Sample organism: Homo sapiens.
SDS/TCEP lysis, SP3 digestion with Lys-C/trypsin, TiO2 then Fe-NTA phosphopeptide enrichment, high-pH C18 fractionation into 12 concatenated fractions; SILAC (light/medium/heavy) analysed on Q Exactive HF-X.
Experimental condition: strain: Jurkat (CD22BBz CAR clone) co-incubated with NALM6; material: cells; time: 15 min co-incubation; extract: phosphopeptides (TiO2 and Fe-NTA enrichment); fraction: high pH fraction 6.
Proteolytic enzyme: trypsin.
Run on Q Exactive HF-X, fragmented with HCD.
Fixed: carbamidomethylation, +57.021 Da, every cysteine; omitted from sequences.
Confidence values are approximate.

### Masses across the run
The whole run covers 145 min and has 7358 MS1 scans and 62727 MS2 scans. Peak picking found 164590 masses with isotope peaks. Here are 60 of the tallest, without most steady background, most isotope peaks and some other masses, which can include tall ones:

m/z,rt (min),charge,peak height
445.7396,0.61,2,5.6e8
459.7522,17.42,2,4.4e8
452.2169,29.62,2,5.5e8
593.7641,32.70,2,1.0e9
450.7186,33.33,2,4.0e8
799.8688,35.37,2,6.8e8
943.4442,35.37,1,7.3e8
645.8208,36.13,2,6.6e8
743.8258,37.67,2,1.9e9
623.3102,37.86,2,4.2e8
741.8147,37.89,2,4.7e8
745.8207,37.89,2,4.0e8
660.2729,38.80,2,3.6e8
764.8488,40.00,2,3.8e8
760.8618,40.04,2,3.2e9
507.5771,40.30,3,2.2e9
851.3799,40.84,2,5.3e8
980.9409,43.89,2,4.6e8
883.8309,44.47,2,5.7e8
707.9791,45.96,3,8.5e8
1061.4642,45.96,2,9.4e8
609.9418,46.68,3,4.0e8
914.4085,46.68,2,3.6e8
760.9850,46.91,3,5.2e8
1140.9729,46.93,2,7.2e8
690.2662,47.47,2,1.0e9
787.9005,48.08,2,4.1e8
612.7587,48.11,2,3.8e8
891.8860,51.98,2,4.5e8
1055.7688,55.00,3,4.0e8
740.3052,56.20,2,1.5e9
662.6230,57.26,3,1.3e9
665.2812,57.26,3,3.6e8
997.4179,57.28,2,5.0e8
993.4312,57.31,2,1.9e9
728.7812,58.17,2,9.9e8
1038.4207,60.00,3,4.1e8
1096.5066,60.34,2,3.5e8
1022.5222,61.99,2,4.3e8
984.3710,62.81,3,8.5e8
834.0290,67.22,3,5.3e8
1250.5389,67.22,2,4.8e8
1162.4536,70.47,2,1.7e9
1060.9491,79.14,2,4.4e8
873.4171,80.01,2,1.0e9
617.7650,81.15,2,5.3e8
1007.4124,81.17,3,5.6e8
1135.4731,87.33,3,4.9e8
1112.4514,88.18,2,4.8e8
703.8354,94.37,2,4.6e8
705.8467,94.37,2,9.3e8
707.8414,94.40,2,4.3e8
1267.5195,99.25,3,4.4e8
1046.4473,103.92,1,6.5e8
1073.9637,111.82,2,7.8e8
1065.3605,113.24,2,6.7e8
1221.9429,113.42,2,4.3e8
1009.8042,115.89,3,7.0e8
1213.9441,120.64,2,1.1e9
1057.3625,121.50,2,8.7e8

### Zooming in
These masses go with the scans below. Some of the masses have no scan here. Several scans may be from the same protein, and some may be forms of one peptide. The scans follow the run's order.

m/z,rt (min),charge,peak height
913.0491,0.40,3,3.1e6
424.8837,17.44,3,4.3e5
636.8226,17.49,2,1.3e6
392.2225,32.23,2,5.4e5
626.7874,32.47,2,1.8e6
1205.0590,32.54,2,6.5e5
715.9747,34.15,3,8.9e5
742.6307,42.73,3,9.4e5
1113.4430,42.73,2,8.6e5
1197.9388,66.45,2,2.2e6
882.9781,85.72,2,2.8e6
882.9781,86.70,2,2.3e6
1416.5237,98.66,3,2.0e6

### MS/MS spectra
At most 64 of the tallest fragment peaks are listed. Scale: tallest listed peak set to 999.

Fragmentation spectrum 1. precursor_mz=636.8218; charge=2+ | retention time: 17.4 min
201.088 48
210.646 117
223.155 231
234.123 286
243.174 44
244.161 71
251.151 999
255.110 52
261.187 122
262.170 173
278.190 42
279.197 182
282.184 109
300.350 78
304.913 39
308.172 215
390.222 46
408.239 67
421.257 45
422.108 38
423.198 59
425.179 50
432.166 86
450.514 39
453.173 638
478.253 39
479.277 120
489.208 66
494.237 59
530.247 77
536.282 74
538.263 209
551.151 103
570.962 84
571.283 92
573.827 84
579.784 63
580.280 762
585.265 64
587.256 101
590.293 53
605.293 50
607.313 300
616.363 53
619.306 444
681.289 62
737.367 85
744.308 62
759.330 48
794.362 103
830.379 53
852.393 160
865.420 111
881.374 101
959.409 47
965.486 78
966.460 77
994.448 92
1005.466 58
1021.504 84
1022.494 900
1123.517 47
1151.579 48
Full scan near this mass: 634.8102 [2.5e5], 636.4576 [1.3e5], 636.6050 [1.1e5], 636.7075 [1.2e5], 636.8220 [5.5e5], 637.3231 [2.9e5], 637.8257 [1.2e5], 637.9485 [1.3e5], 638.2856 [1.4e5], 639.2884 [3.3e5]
Sequence: LHGLDEEAEQK[Label:2H(4)], probability 0.99
Labelled peaks:
201.088 48 int. EA
210.646 117 n/a
223.155 231 a2
234.123 286 n/a
243.174 44 n/a
244.161 71 n/a
251.151 999 b2
255.110 52 n/a
261.187 122 y2-H2O
262.170 173 y2-NH3
278.190 42 n/a
279.197 182 y2
282.184 109 n/a
300.350 78 n/a
304.913 39 n/a
308.172 215 b3
390.222 46 n/a
408.239 67 y3
421.257 45 b4
422.108 38 n/a
423.198 59 int. HGLD
425.179 50 n/a
432.166 86 n/a
450.514 39 n/a
453.173 638 n/a
478.253 39 n/a
479.277 120 y4
489.208 66 n/a
494.237 59 n/a
530.247 77 n/a
536.282 74 b5
538.263 209 n/a
551.151 103 n/a
570.962 84 n/a
571.283 92 y10-H2O++
573.827 84 n/a
579.784 63 n/a
580.280 762 y10++
585.265 64 n/a
587.256 101 n/a
590.293 53 n/a
605.293 50 n/a
607.313 300 n/a
616.363 53 n/a
619.306 444 n/a
681.289 62 n/a
737.367 85 y6
744.308 62 n/a
759.330 48 n/a
794.362 103 b7
830.379 53 n/a
852.393 160 y7
865.420 111 n/a
881.374 101 n/a
959.409 47 n/a
965.486 78 y8
966.460 77 a9
994.448 92 b9
1005.466 58 y9-NH3
1021.504 84 n/a
1022.494 900 y9
1123.517 47 n/a
1151.579 48 n/a

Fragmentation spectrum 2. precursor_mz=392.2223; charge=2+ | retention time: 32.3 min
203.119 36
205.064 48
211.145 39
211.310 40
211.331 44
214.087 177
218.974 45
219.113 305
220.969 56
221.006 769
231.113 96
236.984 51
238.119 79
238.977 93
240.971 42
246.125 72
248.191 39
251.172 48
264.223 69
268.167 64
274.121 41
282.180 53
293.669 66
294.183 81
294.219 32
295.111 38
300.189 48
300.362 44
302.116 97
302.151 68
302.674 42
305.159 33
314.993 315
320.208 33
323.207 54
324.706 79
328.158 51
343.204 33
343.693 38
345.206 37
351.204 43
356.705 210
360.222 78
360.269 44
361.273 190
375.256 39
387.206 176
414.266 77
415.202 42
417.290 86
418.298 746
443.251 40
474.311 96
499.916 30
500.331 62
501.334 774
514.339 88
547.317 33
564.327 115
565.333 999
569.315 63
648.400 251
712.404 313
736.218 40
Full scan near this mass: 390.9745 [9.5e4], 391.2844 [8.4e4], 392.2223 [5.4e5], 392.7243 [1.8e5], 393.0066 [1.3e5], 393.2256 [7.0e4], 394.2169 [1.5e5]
Sequence: AFM[Oxidation]GPLK[Label:2H(4)], probability 0.99
Labelled peaks:
203.119 36 n/a
205.064 48 n/a
211.145 39 n/a
211.310 40 n/a
211.331 44 n/a
214.087 177 n/a
218.974 45 n/a
219.113 305 b2
220.969 56 n/a
221.006 769 n/a
231.113 96 n/a
236.984 51 n/a
238.119 79 n/a
238.977 93 n/a
240.971 42 n/a
246.125 72 n/a
248.191 39 n/a
251.172 48 n/a
264.223 69 y2
268.167 64 int. GPL
274.121 41 n/a
282.180 53 n/a
293.669 66 n/a
294.183 81 n/a
294.219 32 n/a
295.111 38 n/a
300.189 48 n/a
300.362 44 n/a
302.116 97 int. M[Oxidation]GP
302.151 68 b3-CH4SO
302.674 42 n/a
305.159 33 n/a
314.993 315 n/a
320.208 33 n/a
323.207 54 n/a
324.706 79 y6-CH4SO++
328.158 51 n/a
343.204 33 n/a
343.693 38 n/a
345.206 37 n/a
351.204 43 n/a
356.705 210 y6++
360.222 78 parent-CH4SO++
360.269 44 n/a
361.273 190 y3
375.256 39 n/a
387.206 176 n/a
414.266 77 n/a
415.202 42 int. M[Oxidation]GPL
417.290 86 n/a
418.298 746 y4
443.251 40 n/a
474.311 96 n/a
499.916 30 n/a
500.331 62 n/a
501.334 774 y5-CH4SO
514.339 88 n/a
547.317 33 n/a
564.327 115 n/a
565.333 999 y5
569.315 63 n/a
648.400 251 y6-CH4SO
712.404 313 y6
736.218 40 n/a

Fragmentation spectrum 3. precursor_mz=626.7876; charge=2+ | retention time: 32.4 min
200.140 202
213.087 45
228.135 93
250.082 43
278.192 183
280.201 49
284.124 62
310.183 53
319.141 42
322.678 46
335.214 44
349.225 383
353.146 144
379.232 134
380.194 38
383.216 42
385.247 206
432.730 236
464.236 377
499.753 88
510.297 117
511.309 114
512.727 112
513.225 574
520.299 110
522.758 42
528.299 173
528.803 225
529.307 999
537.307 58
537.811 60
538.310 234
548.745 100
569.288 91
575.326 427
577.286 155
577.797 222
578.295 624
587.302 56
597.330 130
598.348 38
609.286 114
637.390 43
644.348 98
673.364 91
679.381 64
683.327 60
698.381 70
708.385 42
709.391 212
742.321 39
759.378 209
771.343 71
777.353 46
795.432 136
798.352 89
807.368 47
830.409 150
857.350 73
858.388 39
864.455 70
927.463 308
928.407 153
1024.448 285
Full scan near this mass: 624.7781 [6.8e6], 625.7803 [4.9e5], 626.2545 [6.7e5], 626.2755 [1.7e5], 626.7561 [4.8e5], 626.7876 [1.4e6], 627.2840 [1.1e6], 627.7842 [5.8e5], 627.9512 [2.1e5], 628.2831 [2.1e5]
Sequence: GVAPADS[Phospho]PEAPR[Label:13C(6)], probability 0.99
Labelled peaks:
200.140 202 a3
213.087 45 n/a
228.135 93 b3
250.082 43 n/a
278.192 183 y2
280.201 49 n/a
284.124 62 int. PAD
310.183 53 n/a
319.141 42 n/a
322.678 46 y6-H3PO4++
335.214 44 n/a
349.225 383 y3
353.146 144 n/a
379.232 134 n/a
380.194 38 y7-H3PO4++
383.216 42 n/a
385.247 206 n/a
432.730 236 n/a
464.236 377 y9-H3PO4++
499.753 88 y10-H3PO4++
510.297 117 n/a
511.309 114 n/a
512.727 112 n/a
513.225 574 y9++
520.299 110 n/a
522.758 42 n/a
528.299 173 n/a
528.803 225 n/a
529.307 999 n/a
537.307 58 n/a
537.811 60 n/a
538.310 234 n/a
548.745 100 y10++
569.288 91 n/a
575.326 427 y5
577.286 155 n/a
577.797 222 parent-H3PO4++
578.295 624 n/a
587.302 56 n/a
597.330 130 n/a
598.348 38 n/a
609.286 114 n/a
637.390 43 n/a
644.348 98 y6-H3PO4
673.364 91 n/a
679.381 64 n/a
683.327 60 n/a
698.381 70 n/a
708.385 42 n/a
709.391 212 n/a
742.321 39 y6
759.378 209 y7-H3PO4
771.343 71 n/a
777.353 46 n/a
795.432 136 n/a
798.352 89 n/a
807.368 47 n/a
830.409 150 y8-H3PO4
857.350 73 y7
858.388 39 n/a
864.455 70 n/a
927.463 308 y9-H3PO4
928.407 153 n/a
1024.448 285 n/a

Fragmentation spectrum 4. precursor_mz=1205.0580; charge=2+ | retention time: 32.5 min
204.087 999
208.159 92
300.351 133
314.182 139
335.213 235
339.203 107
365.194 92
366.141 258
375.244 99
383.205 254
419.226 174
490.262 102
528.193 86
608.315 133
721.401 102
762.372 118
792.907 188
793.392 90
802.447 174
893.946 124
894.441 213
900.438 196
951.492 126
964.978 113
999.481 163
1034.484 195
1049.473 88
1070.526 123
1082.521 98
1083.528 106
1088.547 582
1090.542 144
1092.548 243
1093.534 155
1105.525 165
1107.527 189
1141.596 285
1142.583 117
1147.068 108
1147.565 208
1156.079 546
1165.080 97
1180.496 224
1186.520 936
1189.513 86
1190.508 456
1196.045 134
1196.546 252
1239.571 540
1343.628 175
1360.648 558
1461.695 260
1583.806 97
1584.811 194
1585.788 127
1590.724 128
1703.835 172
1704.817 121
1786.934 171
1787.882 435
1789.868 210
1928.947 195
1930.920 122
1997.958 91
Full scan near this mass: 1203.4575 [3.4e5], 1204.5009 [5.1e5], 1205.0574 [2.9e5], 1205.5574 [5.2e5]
Sequence: GQKS[Phospho]PGALETPSAAGSQGNTASQGK, probability 0.90
Labelled peaks:
204.087 999 n/a
208.159 92 n/a
300.351 133 n/a
314.182 139 b3
335.213 235 n/a
339.203 107 int. PGAL
365.194 92 n/a
366.141 258 n/a
375.244 99 n/a
383.205 254 b4-H3PO4
419.226 174 y4
490.262 102 y5
528.193 86 n/a
608.315 133 b7-H3PO4
721.401 102 b8-H3PO4
762.372 118 y8
792.907 188 n/a
793.392 90 n/a
802.447 174 n/a
893.946 124 n/a
894.441 213 n/a
900.438 196 n/a
951.492 126 b10-H3PO4
964.978 113 y21++
999.481 163 y22-H3PO4++
1034.484 195 y11
1049.473 88 b10
1070.526 123 n/a
1082.521 98 n/a
1083.528 106 n/a
1088.547 582 n/a
1090.542 144 n/a
1092.548 243 n/a
1093.534 155 n/a
1105.525 165 y12
1107.527 189 n/a
1141.596 285 n/a
1142.583 117 n/a
1147.068 108 n/a
1147.565 208 n/a
1156.079 546 parent-H3PO4++
1165.080 97 n/a
1180.496 224 n/a
1186.520 936 n/a
1189.513 86 n/a
1190.508 456 n/a
1196.045 134 parent-H2O++
1196.546 252 parent-NH3++
1239.571 540 n/a
1343.628 175 y15-NH3
1360.648 558 y15
1461.695 260 y16
1583.806 97 n/a
1584.811 194 n/a
1585.788 127 n/a
1590.724 128 y17
1703.835 172 y18
1704.817 121 n/a
1786.934 171 n/a
1787.882 435 n/a
1789.868 210 n/a
1928.947 195 y21
1930.920 122 n/a
1997.958 91 y22-H3PO4

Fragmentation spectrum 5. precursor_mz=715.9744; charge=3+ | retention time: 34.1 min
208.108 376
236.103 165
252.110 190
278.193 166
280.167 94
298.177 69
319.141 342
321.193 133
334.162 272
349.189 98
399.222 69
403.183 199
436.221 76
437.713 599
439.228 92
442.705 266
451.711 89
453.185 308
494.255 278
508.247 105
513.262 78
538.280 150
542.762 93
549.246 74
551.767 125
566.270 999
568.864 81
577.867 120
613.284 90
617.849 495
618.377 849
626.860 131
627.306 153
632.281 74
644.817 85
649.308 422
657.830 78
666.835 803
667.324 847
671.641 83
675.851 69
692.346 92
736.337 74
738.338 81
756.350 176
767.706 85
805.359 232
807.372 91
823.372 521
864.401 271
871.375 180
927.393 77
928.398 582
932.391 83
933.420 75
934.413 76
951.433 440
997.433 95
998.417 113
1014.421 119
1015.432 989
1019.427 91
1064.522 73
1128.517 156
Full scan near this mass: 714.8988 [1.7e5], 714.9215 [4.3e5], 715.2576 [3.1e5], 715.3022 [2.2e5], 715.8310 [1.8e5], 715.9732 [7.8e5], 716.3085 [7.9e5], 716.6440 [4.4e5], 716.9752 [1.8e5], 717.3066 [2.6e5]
Sequence: HNSNITSS[Phospho]PLSGDENNM[Oxidation]TK[Label:2H(4)], probability 0.70 or HNSNITS[Phospho]SPLSGDENNM[Oxidation]TK[Label:2H(4)], probability 0.25
The peaks do not settle the modification site.
Labelled peaks (best match):
208.108 376 n/a
236.103 165 n/a
252.110 190 b2
278.193 166 n/a
280.167 94 int. PLS-H2O
298.177 69 int. PLS
319.141 342 n/a
321.193 133 n/a
334.162 272 b6++
349.189 98 n/a
399.222 69 y3
403.183 199 n/a
436.221 76 n/a
437.713 599 n/a
439.228 92 n/a
442.705 266 n/a
451.711 89 n/a
453.185 308 b4
494.255 278 n/a
508.247 105 n/a
513.262 78 y4
538.280 150 n/a
542.762 93 n/a
549.246 74 b5-NH3
551.767 125 n/a
566.270 999 b5
568.864 81 n/a
577.867 120 n/a
613.284 90 y11++
617.849 495 n/a
618.377 849 n/a
626.860 131 n/a
627.306 153 y5
632.281 74 n/a
644.817 85 n/a
649.308 422 b6-H2O
657.830 78 n/a
666.835 803 n/a
667.324 847 b6
671.641 83 n/a
675.851 69 n/a
692.346 92 n/a
736.337 74 b7-H2O
738.338 81 y6-H2O
756.350 176 y6
767.706 85 n/a
805.359 232 n/a
807.372 91 n/a
823.372 521 b8-H3PO4
864.401 271 y8-CH4SO
871.375 180 y7
927.393 77 n/a
928.398 582 y8
932.391 83 n/a
933.420 75 n/a
934.413 76 n/a
951.433 440 y9-CH4SO
997.433 95 n/a
998.417 113 n/a
1014.421 119 n/a
1015.432 989 y9
1019.427 91 n/a
1064.522 73 y10-CH4SO
1128.517 156 y10

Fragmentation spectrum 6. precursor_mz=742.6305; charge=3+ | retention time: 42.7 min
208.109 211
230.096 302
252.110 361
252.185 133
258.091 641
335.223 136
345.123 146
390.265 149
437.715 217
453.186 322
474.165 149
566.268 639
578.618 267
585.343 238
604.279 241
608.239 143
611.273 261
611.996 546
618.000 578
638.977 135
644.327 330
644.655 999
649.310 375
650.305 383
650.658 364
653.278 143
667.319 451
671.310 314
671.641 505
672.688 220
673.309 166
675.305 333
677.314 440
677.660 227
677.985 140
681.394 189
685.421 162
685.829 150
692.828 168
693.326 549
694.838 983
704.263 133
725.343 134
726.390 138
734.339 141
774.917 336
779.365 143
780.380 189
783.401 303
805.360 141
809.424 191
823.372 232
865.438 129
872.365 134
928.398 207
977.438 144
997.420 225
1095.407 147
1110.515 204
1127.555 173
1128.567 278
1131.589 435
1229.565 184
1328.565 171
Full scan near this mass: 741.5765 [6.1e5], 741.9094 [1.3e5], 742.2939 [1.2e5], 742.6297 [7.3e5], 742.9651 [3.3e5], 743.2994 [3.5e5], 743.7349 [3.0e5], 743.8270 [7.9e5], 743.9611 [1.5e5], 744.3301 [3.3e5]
Sequence: HNSNITSS[Phospho]PLS[Phospho]GDENNM[Oxidation]TK[Label:2H(4)], probability 0.65 or HNSNITS[Phospho]SPLS[Phospho]GDENNM[Oxidation]TK[Label:2H(4)], probability 0.30
The peaks do not settle the modification site.
Labelled peaks (best match):
208.109 211 n/a
230.096 302 n/a
252.110 361 b2
252.185 133 y2
258.091 641 n/a
335.223 136 y3-CH4SO
345.123 146 n/a
390.265 149 n/a
437.715 217 n/a
453.186 322 b4
474.165 149 n/a
566.268 639 b5
578.618 267 n/a
585.343 238 n/a
604.279 241 y11-H3PO4++
608.239 143 n/a
611.273 261 n/a
611.996 546 n/a
618.000 578 n/a
638.977 135 n/a
644.327 330 n/a
644.655 999 n/a
649.310 375 b6-H2O
650.305 383 n/a
650.658 364 n/a
653.278 143 y11++
667.319 451 b6
671.310 314 n/a
671.641 505 n/a
672.688 220 n/a
673.309 166 n/a
675.305 333 n/a
677.314 440 n/a
677.660 227 n/a
677.985 140 n/a
681.394 189 n/a
685.421 162 n/a
685.829 150 n/a
692.828 168 n/a
693.326 549 n/a
694.838 983 n/a
704.263 133 n/a
725.343 134 n/a
726.390 138 n/a
734.339 141 n/a
774.917 336 n/a
779.365 143 n/a
780.380 189 n/a
783.401 303 n/a
805.360 141 n/a
809.424 191 n/a
823.372 232 b8-H3PO4
865.438 129 n/a
872.365 134 n/a
928.398 207 y8
977.438 144 n/a
997.420 225 y9-H3PO4
1095.407 147 y9
1110.515 204 y10-H3PO4
1127.555 173 n/a
1128.567 278 n/a
1131.589 435 n/a
1229.565 184 n/a
1328.565 171 n/a

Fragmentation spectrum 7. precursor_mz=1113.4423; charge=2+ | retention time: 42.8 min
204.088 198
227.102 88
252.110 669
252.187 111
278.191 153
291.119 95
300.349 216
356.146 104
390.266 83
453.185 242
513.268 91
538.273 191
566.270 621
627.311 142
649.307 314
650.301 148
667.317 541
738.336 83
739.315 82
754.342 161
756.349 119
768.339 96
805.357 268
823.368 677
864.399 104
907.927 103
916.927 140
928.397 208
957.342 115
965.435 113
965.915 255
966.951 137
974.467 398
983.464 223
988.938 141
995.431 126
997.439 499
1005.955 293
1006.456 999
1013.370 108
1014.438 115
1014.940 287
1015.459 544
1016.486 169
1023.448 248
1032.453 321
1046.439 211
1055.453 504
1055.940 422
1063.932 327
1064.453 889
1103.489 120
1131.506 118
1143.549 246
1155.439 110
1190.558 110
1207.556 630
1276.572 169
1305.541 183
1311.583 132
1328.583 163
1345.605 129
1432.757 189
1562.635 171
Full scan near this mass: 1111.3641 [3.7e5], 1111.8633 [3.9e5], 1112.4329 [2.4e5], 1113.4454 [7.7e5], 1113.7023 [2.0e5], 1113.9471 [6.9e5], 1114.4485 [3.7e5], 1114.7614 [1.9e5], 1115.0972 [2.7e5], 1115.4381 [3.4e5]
Sequence: HNSNITSS[Phospho]PLS[Phospho]GDENNM[Oxidation]TK[Label:2H(4)], probability 0.98
Labelled peaks:
204.088 198 n/a
227.102 88 n/a
252.110 669 b2
252.187 111 y2
278.191 153 n/a
291.119 95 n/a
300.349 216 n/a
356.146 104 n/a
390.266 83 n/a
453.185 242 b4
513.268 91 y4
538.273 191 a5
566.270 621 b5
627.311 142 y5
649.307 314 b6-H2O
650.301 148 b6-NH3
667.317 541 b6
738.336 83 y6-H2O
739.315 82 y6-NH3
754.342 161 b7
756.349 119 y6
768.339 96 n/a
805.357 268 n/a
823.368 677 b8-H3PO4
864.399 104 y8-CH4SO
907.927 103 n/a
916.927 140 n/a
928.397 208 y8
957.342 115 n/a
965.435 113 n/a
965.915 255 n/a
966.951 137 n/a
974.467 398 n/a
983.464 223 n/a
988.938 141 n/a
995.431 126 n/a
997.439 499 y9-H3PO4
1005.955 293 n/a
1006.456 999 n/a
1013.370 108 n/a
1014.438 115 n/a
1014.940 287 n/a
1015.459 544 n/a
1016.486 169 n/a
1023.448 248 n/a
1032.453 321 n/a
1046.439 211 n/a
1055.453 504 n/a
1055.940 422 n/a
1063.932 327 n/a
1064.453 889 parent-H3PO4++
1103.489 120 n/a
1131.506 118 n/a
1143.549 246 n/a
1155.439 110 n/a
1190.558 110 n/a
1207.556 630 y11-H3PO4
1276.572 169 n/a
1305.541 183 y11
1311.583 132 n/a
1328.583 163 n/a
1345.605 129 n/a
1432.757 189 n/a
1562.635 171 y14-H3PO4

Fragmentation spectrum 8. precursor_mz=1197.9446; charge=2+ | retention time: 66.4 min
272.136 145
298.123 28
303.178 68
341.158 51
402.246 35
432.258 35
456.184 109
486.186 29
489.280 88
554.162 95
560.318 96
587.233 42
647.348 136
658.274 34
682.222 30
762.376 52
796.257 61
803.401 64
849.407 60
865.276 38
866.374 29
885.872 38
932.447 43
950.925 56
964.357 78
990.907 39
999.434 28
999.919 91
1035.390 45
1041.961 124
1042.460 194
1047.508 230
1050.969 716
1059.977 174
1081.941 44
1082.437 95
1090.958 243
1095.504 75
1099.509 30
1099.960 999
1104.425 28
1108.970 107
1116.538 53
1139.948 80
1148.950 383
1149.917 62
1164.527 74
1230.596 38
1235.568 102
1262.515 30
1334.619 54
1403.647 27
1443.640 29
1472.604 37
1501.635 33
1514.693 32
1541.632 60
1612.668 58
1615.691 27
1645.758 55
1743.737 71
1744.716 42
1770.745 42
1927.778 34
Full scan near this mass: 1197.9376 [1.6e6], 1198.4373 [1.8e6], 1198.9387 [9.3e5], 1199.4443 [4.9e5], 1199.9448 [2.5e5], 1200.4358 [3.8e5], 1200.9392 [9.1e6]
Sequence: RDS[Phospho]DGANS[Phospho]VAS[Phospho]YENEGASGIR, probability 0.90
Labelled peaks:
272.136 145 b2
298.123 28 n/a
303.178 68 n/a
341.158 51 b3-H3PO4
402.246 35 n/a
432.258 35 y4
456.184 109 b4-H3PO4
486.186 29 n/a
489.280 88 n/a
554.162 95 b4
560.318 96 y6
587.233 42 n/a
647.348 136 n/a
658.274 34 y12-H2O++
682.222 30 b6
762.376 52 n/a
796.257 61 b7
803.401 64 y8
849.407 60 n/a
865.276 38 n/a
866.374 29 n/a
885.872 38 n/a
932.447 43 y9
950.925 56 n/a
964.357 78 b9-H3PO4
990.907 39 n/a
999.434 28 n/a
999.919 91 n/a
1035.390 45 b10-H3PO4
1041.961 124 n/a
1042.460 194 n/a
1047.508 230 n/a
1050.969 716 n/a
1059.977 174 n/a
1081.941 44 n/a
1082.437 95 n/a
1090.958 243 n/a
1095.504 75 y10
1099.509 30 n/a
1099.960 999 n/a
1104.425 28 n/a
1108.970 107 n/a
1116.538 53 n/a
1139.948 80 n/a
1148.950 383 parent-H3PO4++
1149.917 62 n/a
1164.527 74 y11-H3PO4
1230.596 38 n/a
1235.568 102 y12-H3PO4
1262.515 30 y11
1334.619 54 n/a
1403.647 27 n/a
1443.640 29 n/a
1472.604 37 n/a
1501.635 33 y14-H3PO4
1514.693 32 n/a
1541.632 60 n/a
1612.668 58 n/a
1615.691 27 y15-H3PO4
1645.758 55 n/a
1743.737 71 y17-H3PO4
1744.716 42 n/a
1770.745 42 n/a
1927.778 34 n/a

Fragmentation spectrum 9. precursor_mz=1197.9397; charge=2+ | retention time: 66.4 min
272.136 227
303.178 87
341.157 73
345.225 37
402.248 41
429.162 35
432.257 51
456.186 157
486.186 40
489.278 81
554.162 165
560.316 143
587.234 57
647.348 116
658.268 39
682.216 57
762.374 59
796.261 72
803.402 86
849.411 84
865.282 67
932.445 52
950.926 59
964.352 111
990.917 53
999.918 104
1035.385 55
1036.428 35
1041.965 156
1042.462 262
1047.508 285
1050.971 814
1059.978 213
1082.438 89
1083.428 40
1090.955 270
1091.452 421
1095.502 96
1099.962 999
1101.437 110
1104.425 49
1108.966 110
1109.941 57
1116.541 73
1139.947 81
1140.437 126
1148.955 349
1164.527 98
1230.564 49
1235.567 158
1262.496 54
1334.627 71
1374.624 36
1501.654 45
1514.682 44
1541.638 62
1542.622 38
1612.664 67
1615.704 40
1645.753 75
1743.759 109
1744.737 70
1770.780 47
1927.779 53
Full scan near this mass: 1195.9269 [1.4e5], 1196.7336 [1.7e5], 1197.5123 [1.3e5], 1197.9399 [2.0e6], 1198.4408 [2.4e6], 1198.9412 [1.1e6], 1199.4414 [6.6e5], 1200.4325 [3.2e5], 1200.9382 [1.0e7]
Same precursor as scan 8 and at about the same time. Recurring here: scan 8's b6, b7, y4, y6, y8, y9, y10 and y11.
Sequence: RDS[Phospho]DGANS[Phospho]VAS[Phospho]YENEGASGIR, probability 0.98
Labelled peaks:
272.136 227 b2
303.178 87 n/a
341.157 73 b3-H3PO4
345.225 37 y3
402.248 41 n/a
429.162 35 n/a
432.257 51 y4
456.186 157 b4-H3PO4
486.186 40 n/a
489.278 81 n/a
554.162 165 b4
560.316 143 y6
587.234 57 n/a
647.348 116 n/a
658.268 39 y12-H2O++
682.216 57 b6
762.374 59 n/a
796.261 72 b7
803.402 86 y8
849.411 84 n/a
865.282 67 b8-H3PO4
932.445 52 y9
950.926 59 n/a
964.352 111 b9-H3PO4
990.917 53 n/a
999.918 104 n/a
1035.385 55 b10-H3PO4
1036.428 35 n/a
1041.965 156 n/a
1042.462 262 n/a
1047.508 285 n/a
1050.971 814 n/a
1059.978 213 n/a
1082.438 89 n/a
1083.428 40 n/a
1090.955 270 n/a
1091.452 421 n/a
1095.502 96 y10
1099.962 999 n/a
1101.437 110 n/a
1104.425 49 n/a
1108.966 110 n/a
1109.941 57 n/a
1116.541 73 n/a
1139.947 81 n/a
1140.437 126 n/a
1148.955 349 parent-H3PO4++
1164.527 98 y11-H3PO4
1230.564 49 n/a
1235.567 158 y12-H3PO4
1262.496 54 y11
1334.627 71 y13-H3PO4
1374.624 36 n/a
1501.654 45 n/a
1514.682 44 n/a
1541.638 62 n/a
1542.622 38 n/a
1612.664 67 n/a
1615.704 40 n/a
1645.753 75 n/a
1743.759 109 n/a
1744.737 70 n/a
1770.780 47 n/a
1927.779 53 n/a

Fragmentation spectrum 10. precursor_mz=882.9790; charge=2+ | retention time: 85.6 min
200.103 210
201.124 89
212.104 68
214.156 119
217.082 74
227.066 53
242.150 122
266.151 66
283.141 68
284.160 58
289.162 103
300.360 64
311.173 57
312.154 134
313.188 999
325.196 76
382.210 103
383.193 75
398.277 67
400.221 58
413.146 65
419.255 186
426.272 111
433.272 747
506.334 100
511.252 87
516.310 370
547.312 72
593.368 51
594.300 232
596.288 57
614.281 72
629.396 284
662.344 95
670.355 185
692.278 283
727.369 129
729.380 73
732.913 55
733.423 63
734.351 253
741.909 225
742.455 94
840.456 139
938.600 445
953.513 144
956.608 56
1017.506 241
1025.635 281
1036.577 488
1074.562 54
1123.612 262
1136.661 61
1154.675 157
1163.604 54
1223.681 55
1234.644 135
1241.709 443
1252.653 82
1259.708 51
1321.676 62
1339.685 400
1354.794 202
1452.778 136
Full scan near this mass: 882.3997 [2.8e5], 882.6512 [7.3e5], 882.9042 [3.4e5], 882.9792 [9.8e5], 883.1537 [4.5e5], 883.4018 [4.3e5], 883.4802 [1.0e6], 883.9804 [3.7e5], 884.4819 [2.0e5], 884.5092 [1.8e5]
Sequence: IAQLSESPVILT[Phospho]PNAK[Label:2H(4)], probability 0.99
Labelled peaks:
200.103 210 int. AQ
201.124 89 int. LS
212.104 68 int. PN
214.156 119 int. QL-CO
217.082 74 int. SE
227.066 53 n/a
242.150 122 int. QL
266.151 66 int. SPV-H2O
283.141 68 int. PNA
284.160 58 int. SPV
289.162 103 n/a
300.360 64 n/a
311.173 57 n/a
312.154 134 n/a
313.188 999 b3
325.196 76 n/a
382.210 103 n/a
383.193 75 n/a
398.277 67 a4
400.221 58 int. AQLS
413.146 65 n/a
419.255 186 n/a
426.272 111 b4
433.272 747 y4
506.334 100 n/a
511.252 87 n/a
516.310 370 y5-H3PO4
547.312 72 n/a
593.368 51 n/a
594.300 232 n/a
596.288 57 n/a
614.281 72 y5
629.396 284 y6-H3PO4
662.344 95 n/a
670.355 185 n/a
692.278 283 n/a
727.369 129 y6
729.380 73 b7
732.913 55 n/a
733.423 63 n/a
734.351 253 n/a
741.909 225 n/a
742.455 94 n/a
840.456 139 y7
938.600 445 y9-H3PO4
953.513 144 n/a
956.608 56 n/a
1017.506 241 n/a
1025.635 281 y10-H3PO4
1036.577 488 y9
1074.562 54 n/a
1123.612 262 y10
1136.661 61 n/a
1154.675 157 y11-H3PO4
1163.604 54 n/a
1223.681 55 n/a
1234.644 135 y11-H2O
1241.709 443 y12-H3PO4
1252.653 82 y11
1259.708 51 n/a
1321.676 62 y12-H2O
1339.685 400 y12
1354.794 202 y13-H3PO4
1452.778 136 y13

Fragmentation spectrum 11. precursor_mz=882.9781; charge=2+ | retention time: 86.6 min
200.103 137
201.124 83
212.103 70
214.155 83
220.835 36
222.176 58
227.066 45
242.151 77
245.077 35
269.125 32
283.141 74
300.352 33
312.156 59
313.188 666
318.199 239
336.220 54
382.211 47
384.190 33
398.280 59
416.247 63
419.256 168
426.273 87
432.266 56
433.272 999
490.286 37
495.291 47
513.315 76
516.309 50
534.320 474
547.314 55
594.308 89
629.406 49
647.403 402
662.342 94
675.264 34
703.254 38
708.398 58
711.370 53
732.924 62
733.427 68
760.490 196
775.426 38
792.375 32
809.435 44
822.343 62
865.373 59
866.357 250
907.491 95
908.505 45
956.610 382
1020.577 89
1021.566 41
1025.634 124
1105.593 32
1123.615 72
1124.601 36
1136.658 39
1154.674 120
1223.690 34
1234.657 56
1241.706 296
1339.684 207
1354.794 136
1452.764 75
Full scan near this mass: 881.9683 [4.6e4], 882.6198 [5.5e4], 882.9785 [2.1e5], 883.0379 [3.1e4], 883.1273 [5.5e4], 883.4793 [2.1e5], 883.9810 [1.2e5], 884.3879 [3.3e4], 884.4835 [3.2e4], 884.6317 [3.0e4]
Same precursor as scan 10. A modification may sit on another residue here, which would move the fragments between the two sites. The peaks in common include that scan's b3, b4, y4, y10, y12 and y13.
Sequence: IAQLSES[Phospho]PVILTPNAK[Label:2H(4)], probability 0.99
Labelled peaks:
200.103 137 int. AQ
201.124 83 int. LS
212.103 70 int. PN
214.155 83 int. QL-CO
220.835 36 n/a
222.176 58 y2
227.066 45 n/a
242.151 77 int. QL
245.077 35 n/a
269.125 32 n/a
283.141 74 int. PNA
300.352 33 n/a
312.156 59 n/a
313.188 666 b3
318.199 239 n/a
336.220 54 y3
382.211 47 n/a
384.190 33 int. TPNA
398.280 59 a4
416.247 63 y4-NH3
419.256 168 n/a
426.273 87 b4
432.266 56 n/a
433.272 999 y4
490.286 37 n/a
495.291 47 b5-H2O
513.315 76 y10-H3PO4++
516.309 50 y5-H2O
534.320 474 y5
547.314 55 n/a
594.308 89 n/a
629.406 49 n/a
647.403 402 y6
662.342 94 n/a
675.264 34 n/a
703.254 38 n/a
708.398 58 n/a
711.370 53 b7-H3PO4
732.924 62 n/a
733.427 68 n/a
760.490 196 y7
775.426 38 n/a
792.375 32 n/a
809.435 44 n/a
822.343 62 n/a
865.373 59 n/a
866.357 250 n/a
907.491 95 b9-H3PO4
908.505 45 n/a
956.610 382 y9
1020.577 89 b10-H3PO4
1021.566 41 n/a
1025.634 124 y10-H3PO4
1105.593 32 y10-H2O
1123.615 72 y10
1124.601 36 n/a
1136.658 39 n/a
1154.674 120 y11-H3PO4
1223.690 34 n/a
1234.657 56 n/a
1241.706 296 y12-H3PO4
1339.684 207 y12
1354.794 136 y13-H3PO4
1452.764 75 y13

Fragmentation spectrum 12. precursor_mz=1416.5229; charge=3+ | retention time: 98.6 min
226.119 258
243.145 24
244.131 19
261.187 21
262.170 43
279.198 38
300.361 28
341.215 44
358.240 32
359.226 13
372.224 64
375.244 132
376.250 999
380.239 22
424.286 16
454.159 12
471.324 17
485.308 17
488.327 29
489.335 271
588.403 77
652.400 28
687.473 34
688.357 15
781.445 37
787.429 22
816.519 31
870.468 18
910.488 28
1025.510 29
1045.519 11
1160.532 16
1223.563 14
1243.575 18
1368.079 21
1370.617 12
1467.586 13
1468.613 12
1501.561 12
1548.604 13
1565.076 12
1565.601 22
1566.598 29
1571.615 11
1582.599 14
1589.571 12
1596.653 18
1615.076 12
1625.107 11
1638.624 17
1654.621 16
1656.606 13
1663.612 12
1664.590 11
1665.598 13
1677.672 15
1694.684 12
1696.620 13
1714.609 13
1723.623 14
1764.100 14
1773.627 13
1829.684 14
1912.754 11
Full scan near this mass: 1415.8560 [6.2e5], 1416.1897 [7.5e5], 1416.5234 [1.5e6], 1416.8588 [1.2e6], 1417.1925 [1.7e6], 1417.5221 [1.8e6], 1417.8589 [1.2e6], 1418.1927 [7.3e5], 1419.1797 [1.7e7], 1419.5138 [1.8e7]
Sequence: not identified

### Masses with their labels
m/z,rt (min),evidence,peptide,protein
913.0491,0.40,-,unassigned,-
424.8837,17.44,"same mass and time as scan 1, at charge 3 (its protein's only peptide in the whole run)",LHGLDEEAEQK[Label:2H(4)],MCM4 (rests on one peptide)
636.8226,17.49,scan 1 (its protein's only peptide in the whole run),LHGLDEEAEQK[Label:2H(4)],MCM4 (rests on one peptide)
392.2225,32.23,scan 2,AFM[Oxidation]GPLK[Label:2H(4)],RPL3
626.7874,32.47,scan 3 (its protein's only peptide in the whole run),GVAPADS[Phospho]PEAPR[Label:13C(6)],ANKIB1 (rests on one peptide)
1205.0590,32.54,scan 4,GQKS[Phospho]PGALETPSAAGSQGNTASQGK,PALM2AKAP2
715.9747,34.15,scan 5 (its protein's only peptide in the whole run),HNSNITSS[Phospho]PLSGDENNM[Oxidation]TK[Label:2H(4)] (site uncertain),ARHGAP11A (rests on one peptide)
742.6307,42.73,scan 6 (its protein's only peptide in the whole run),HNSNITSS[Phospho]PLS[Phospho]GDENNM[Oxidation]TK[Label:2H(4)] (site uncertain),ARHGAP11A (rests on one peptide)
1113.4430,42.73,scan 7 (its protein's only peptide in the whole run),HNSNITSS[Phospho]PLS[Phospho]GDENNM[Oxidation]TK[Label:2H(4)],ARHGAP11A (rests on one peptide)
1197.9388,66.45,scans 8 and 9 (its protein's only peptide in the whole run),RDS[Phospho]DGANS[Phospho]VAS[Phospho]YENEGASGIR,LAT (rests on one peptide)
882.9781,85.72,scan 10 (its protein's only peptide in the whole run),IAQLSESPVILT[Phospho]PNAK[Label:2H(4)],ARHGAP11A (rests on one peptide)
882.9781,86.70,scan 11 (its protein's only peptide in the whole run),IAQLSES[Phospho]PVILTPNAK[Label:2H(4)],ARHGAP11A (rests on one peptide)
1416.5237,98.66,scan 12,unassigned,-

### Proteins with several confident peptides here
- Scans 5, 6, 7, 10 and 11: 2 peptides of Rho GTPase-activating protein 11A (ARHGAP11A, Q6P4F7). These scans cover residues 312-327 and 575-593 of its 1023 residues.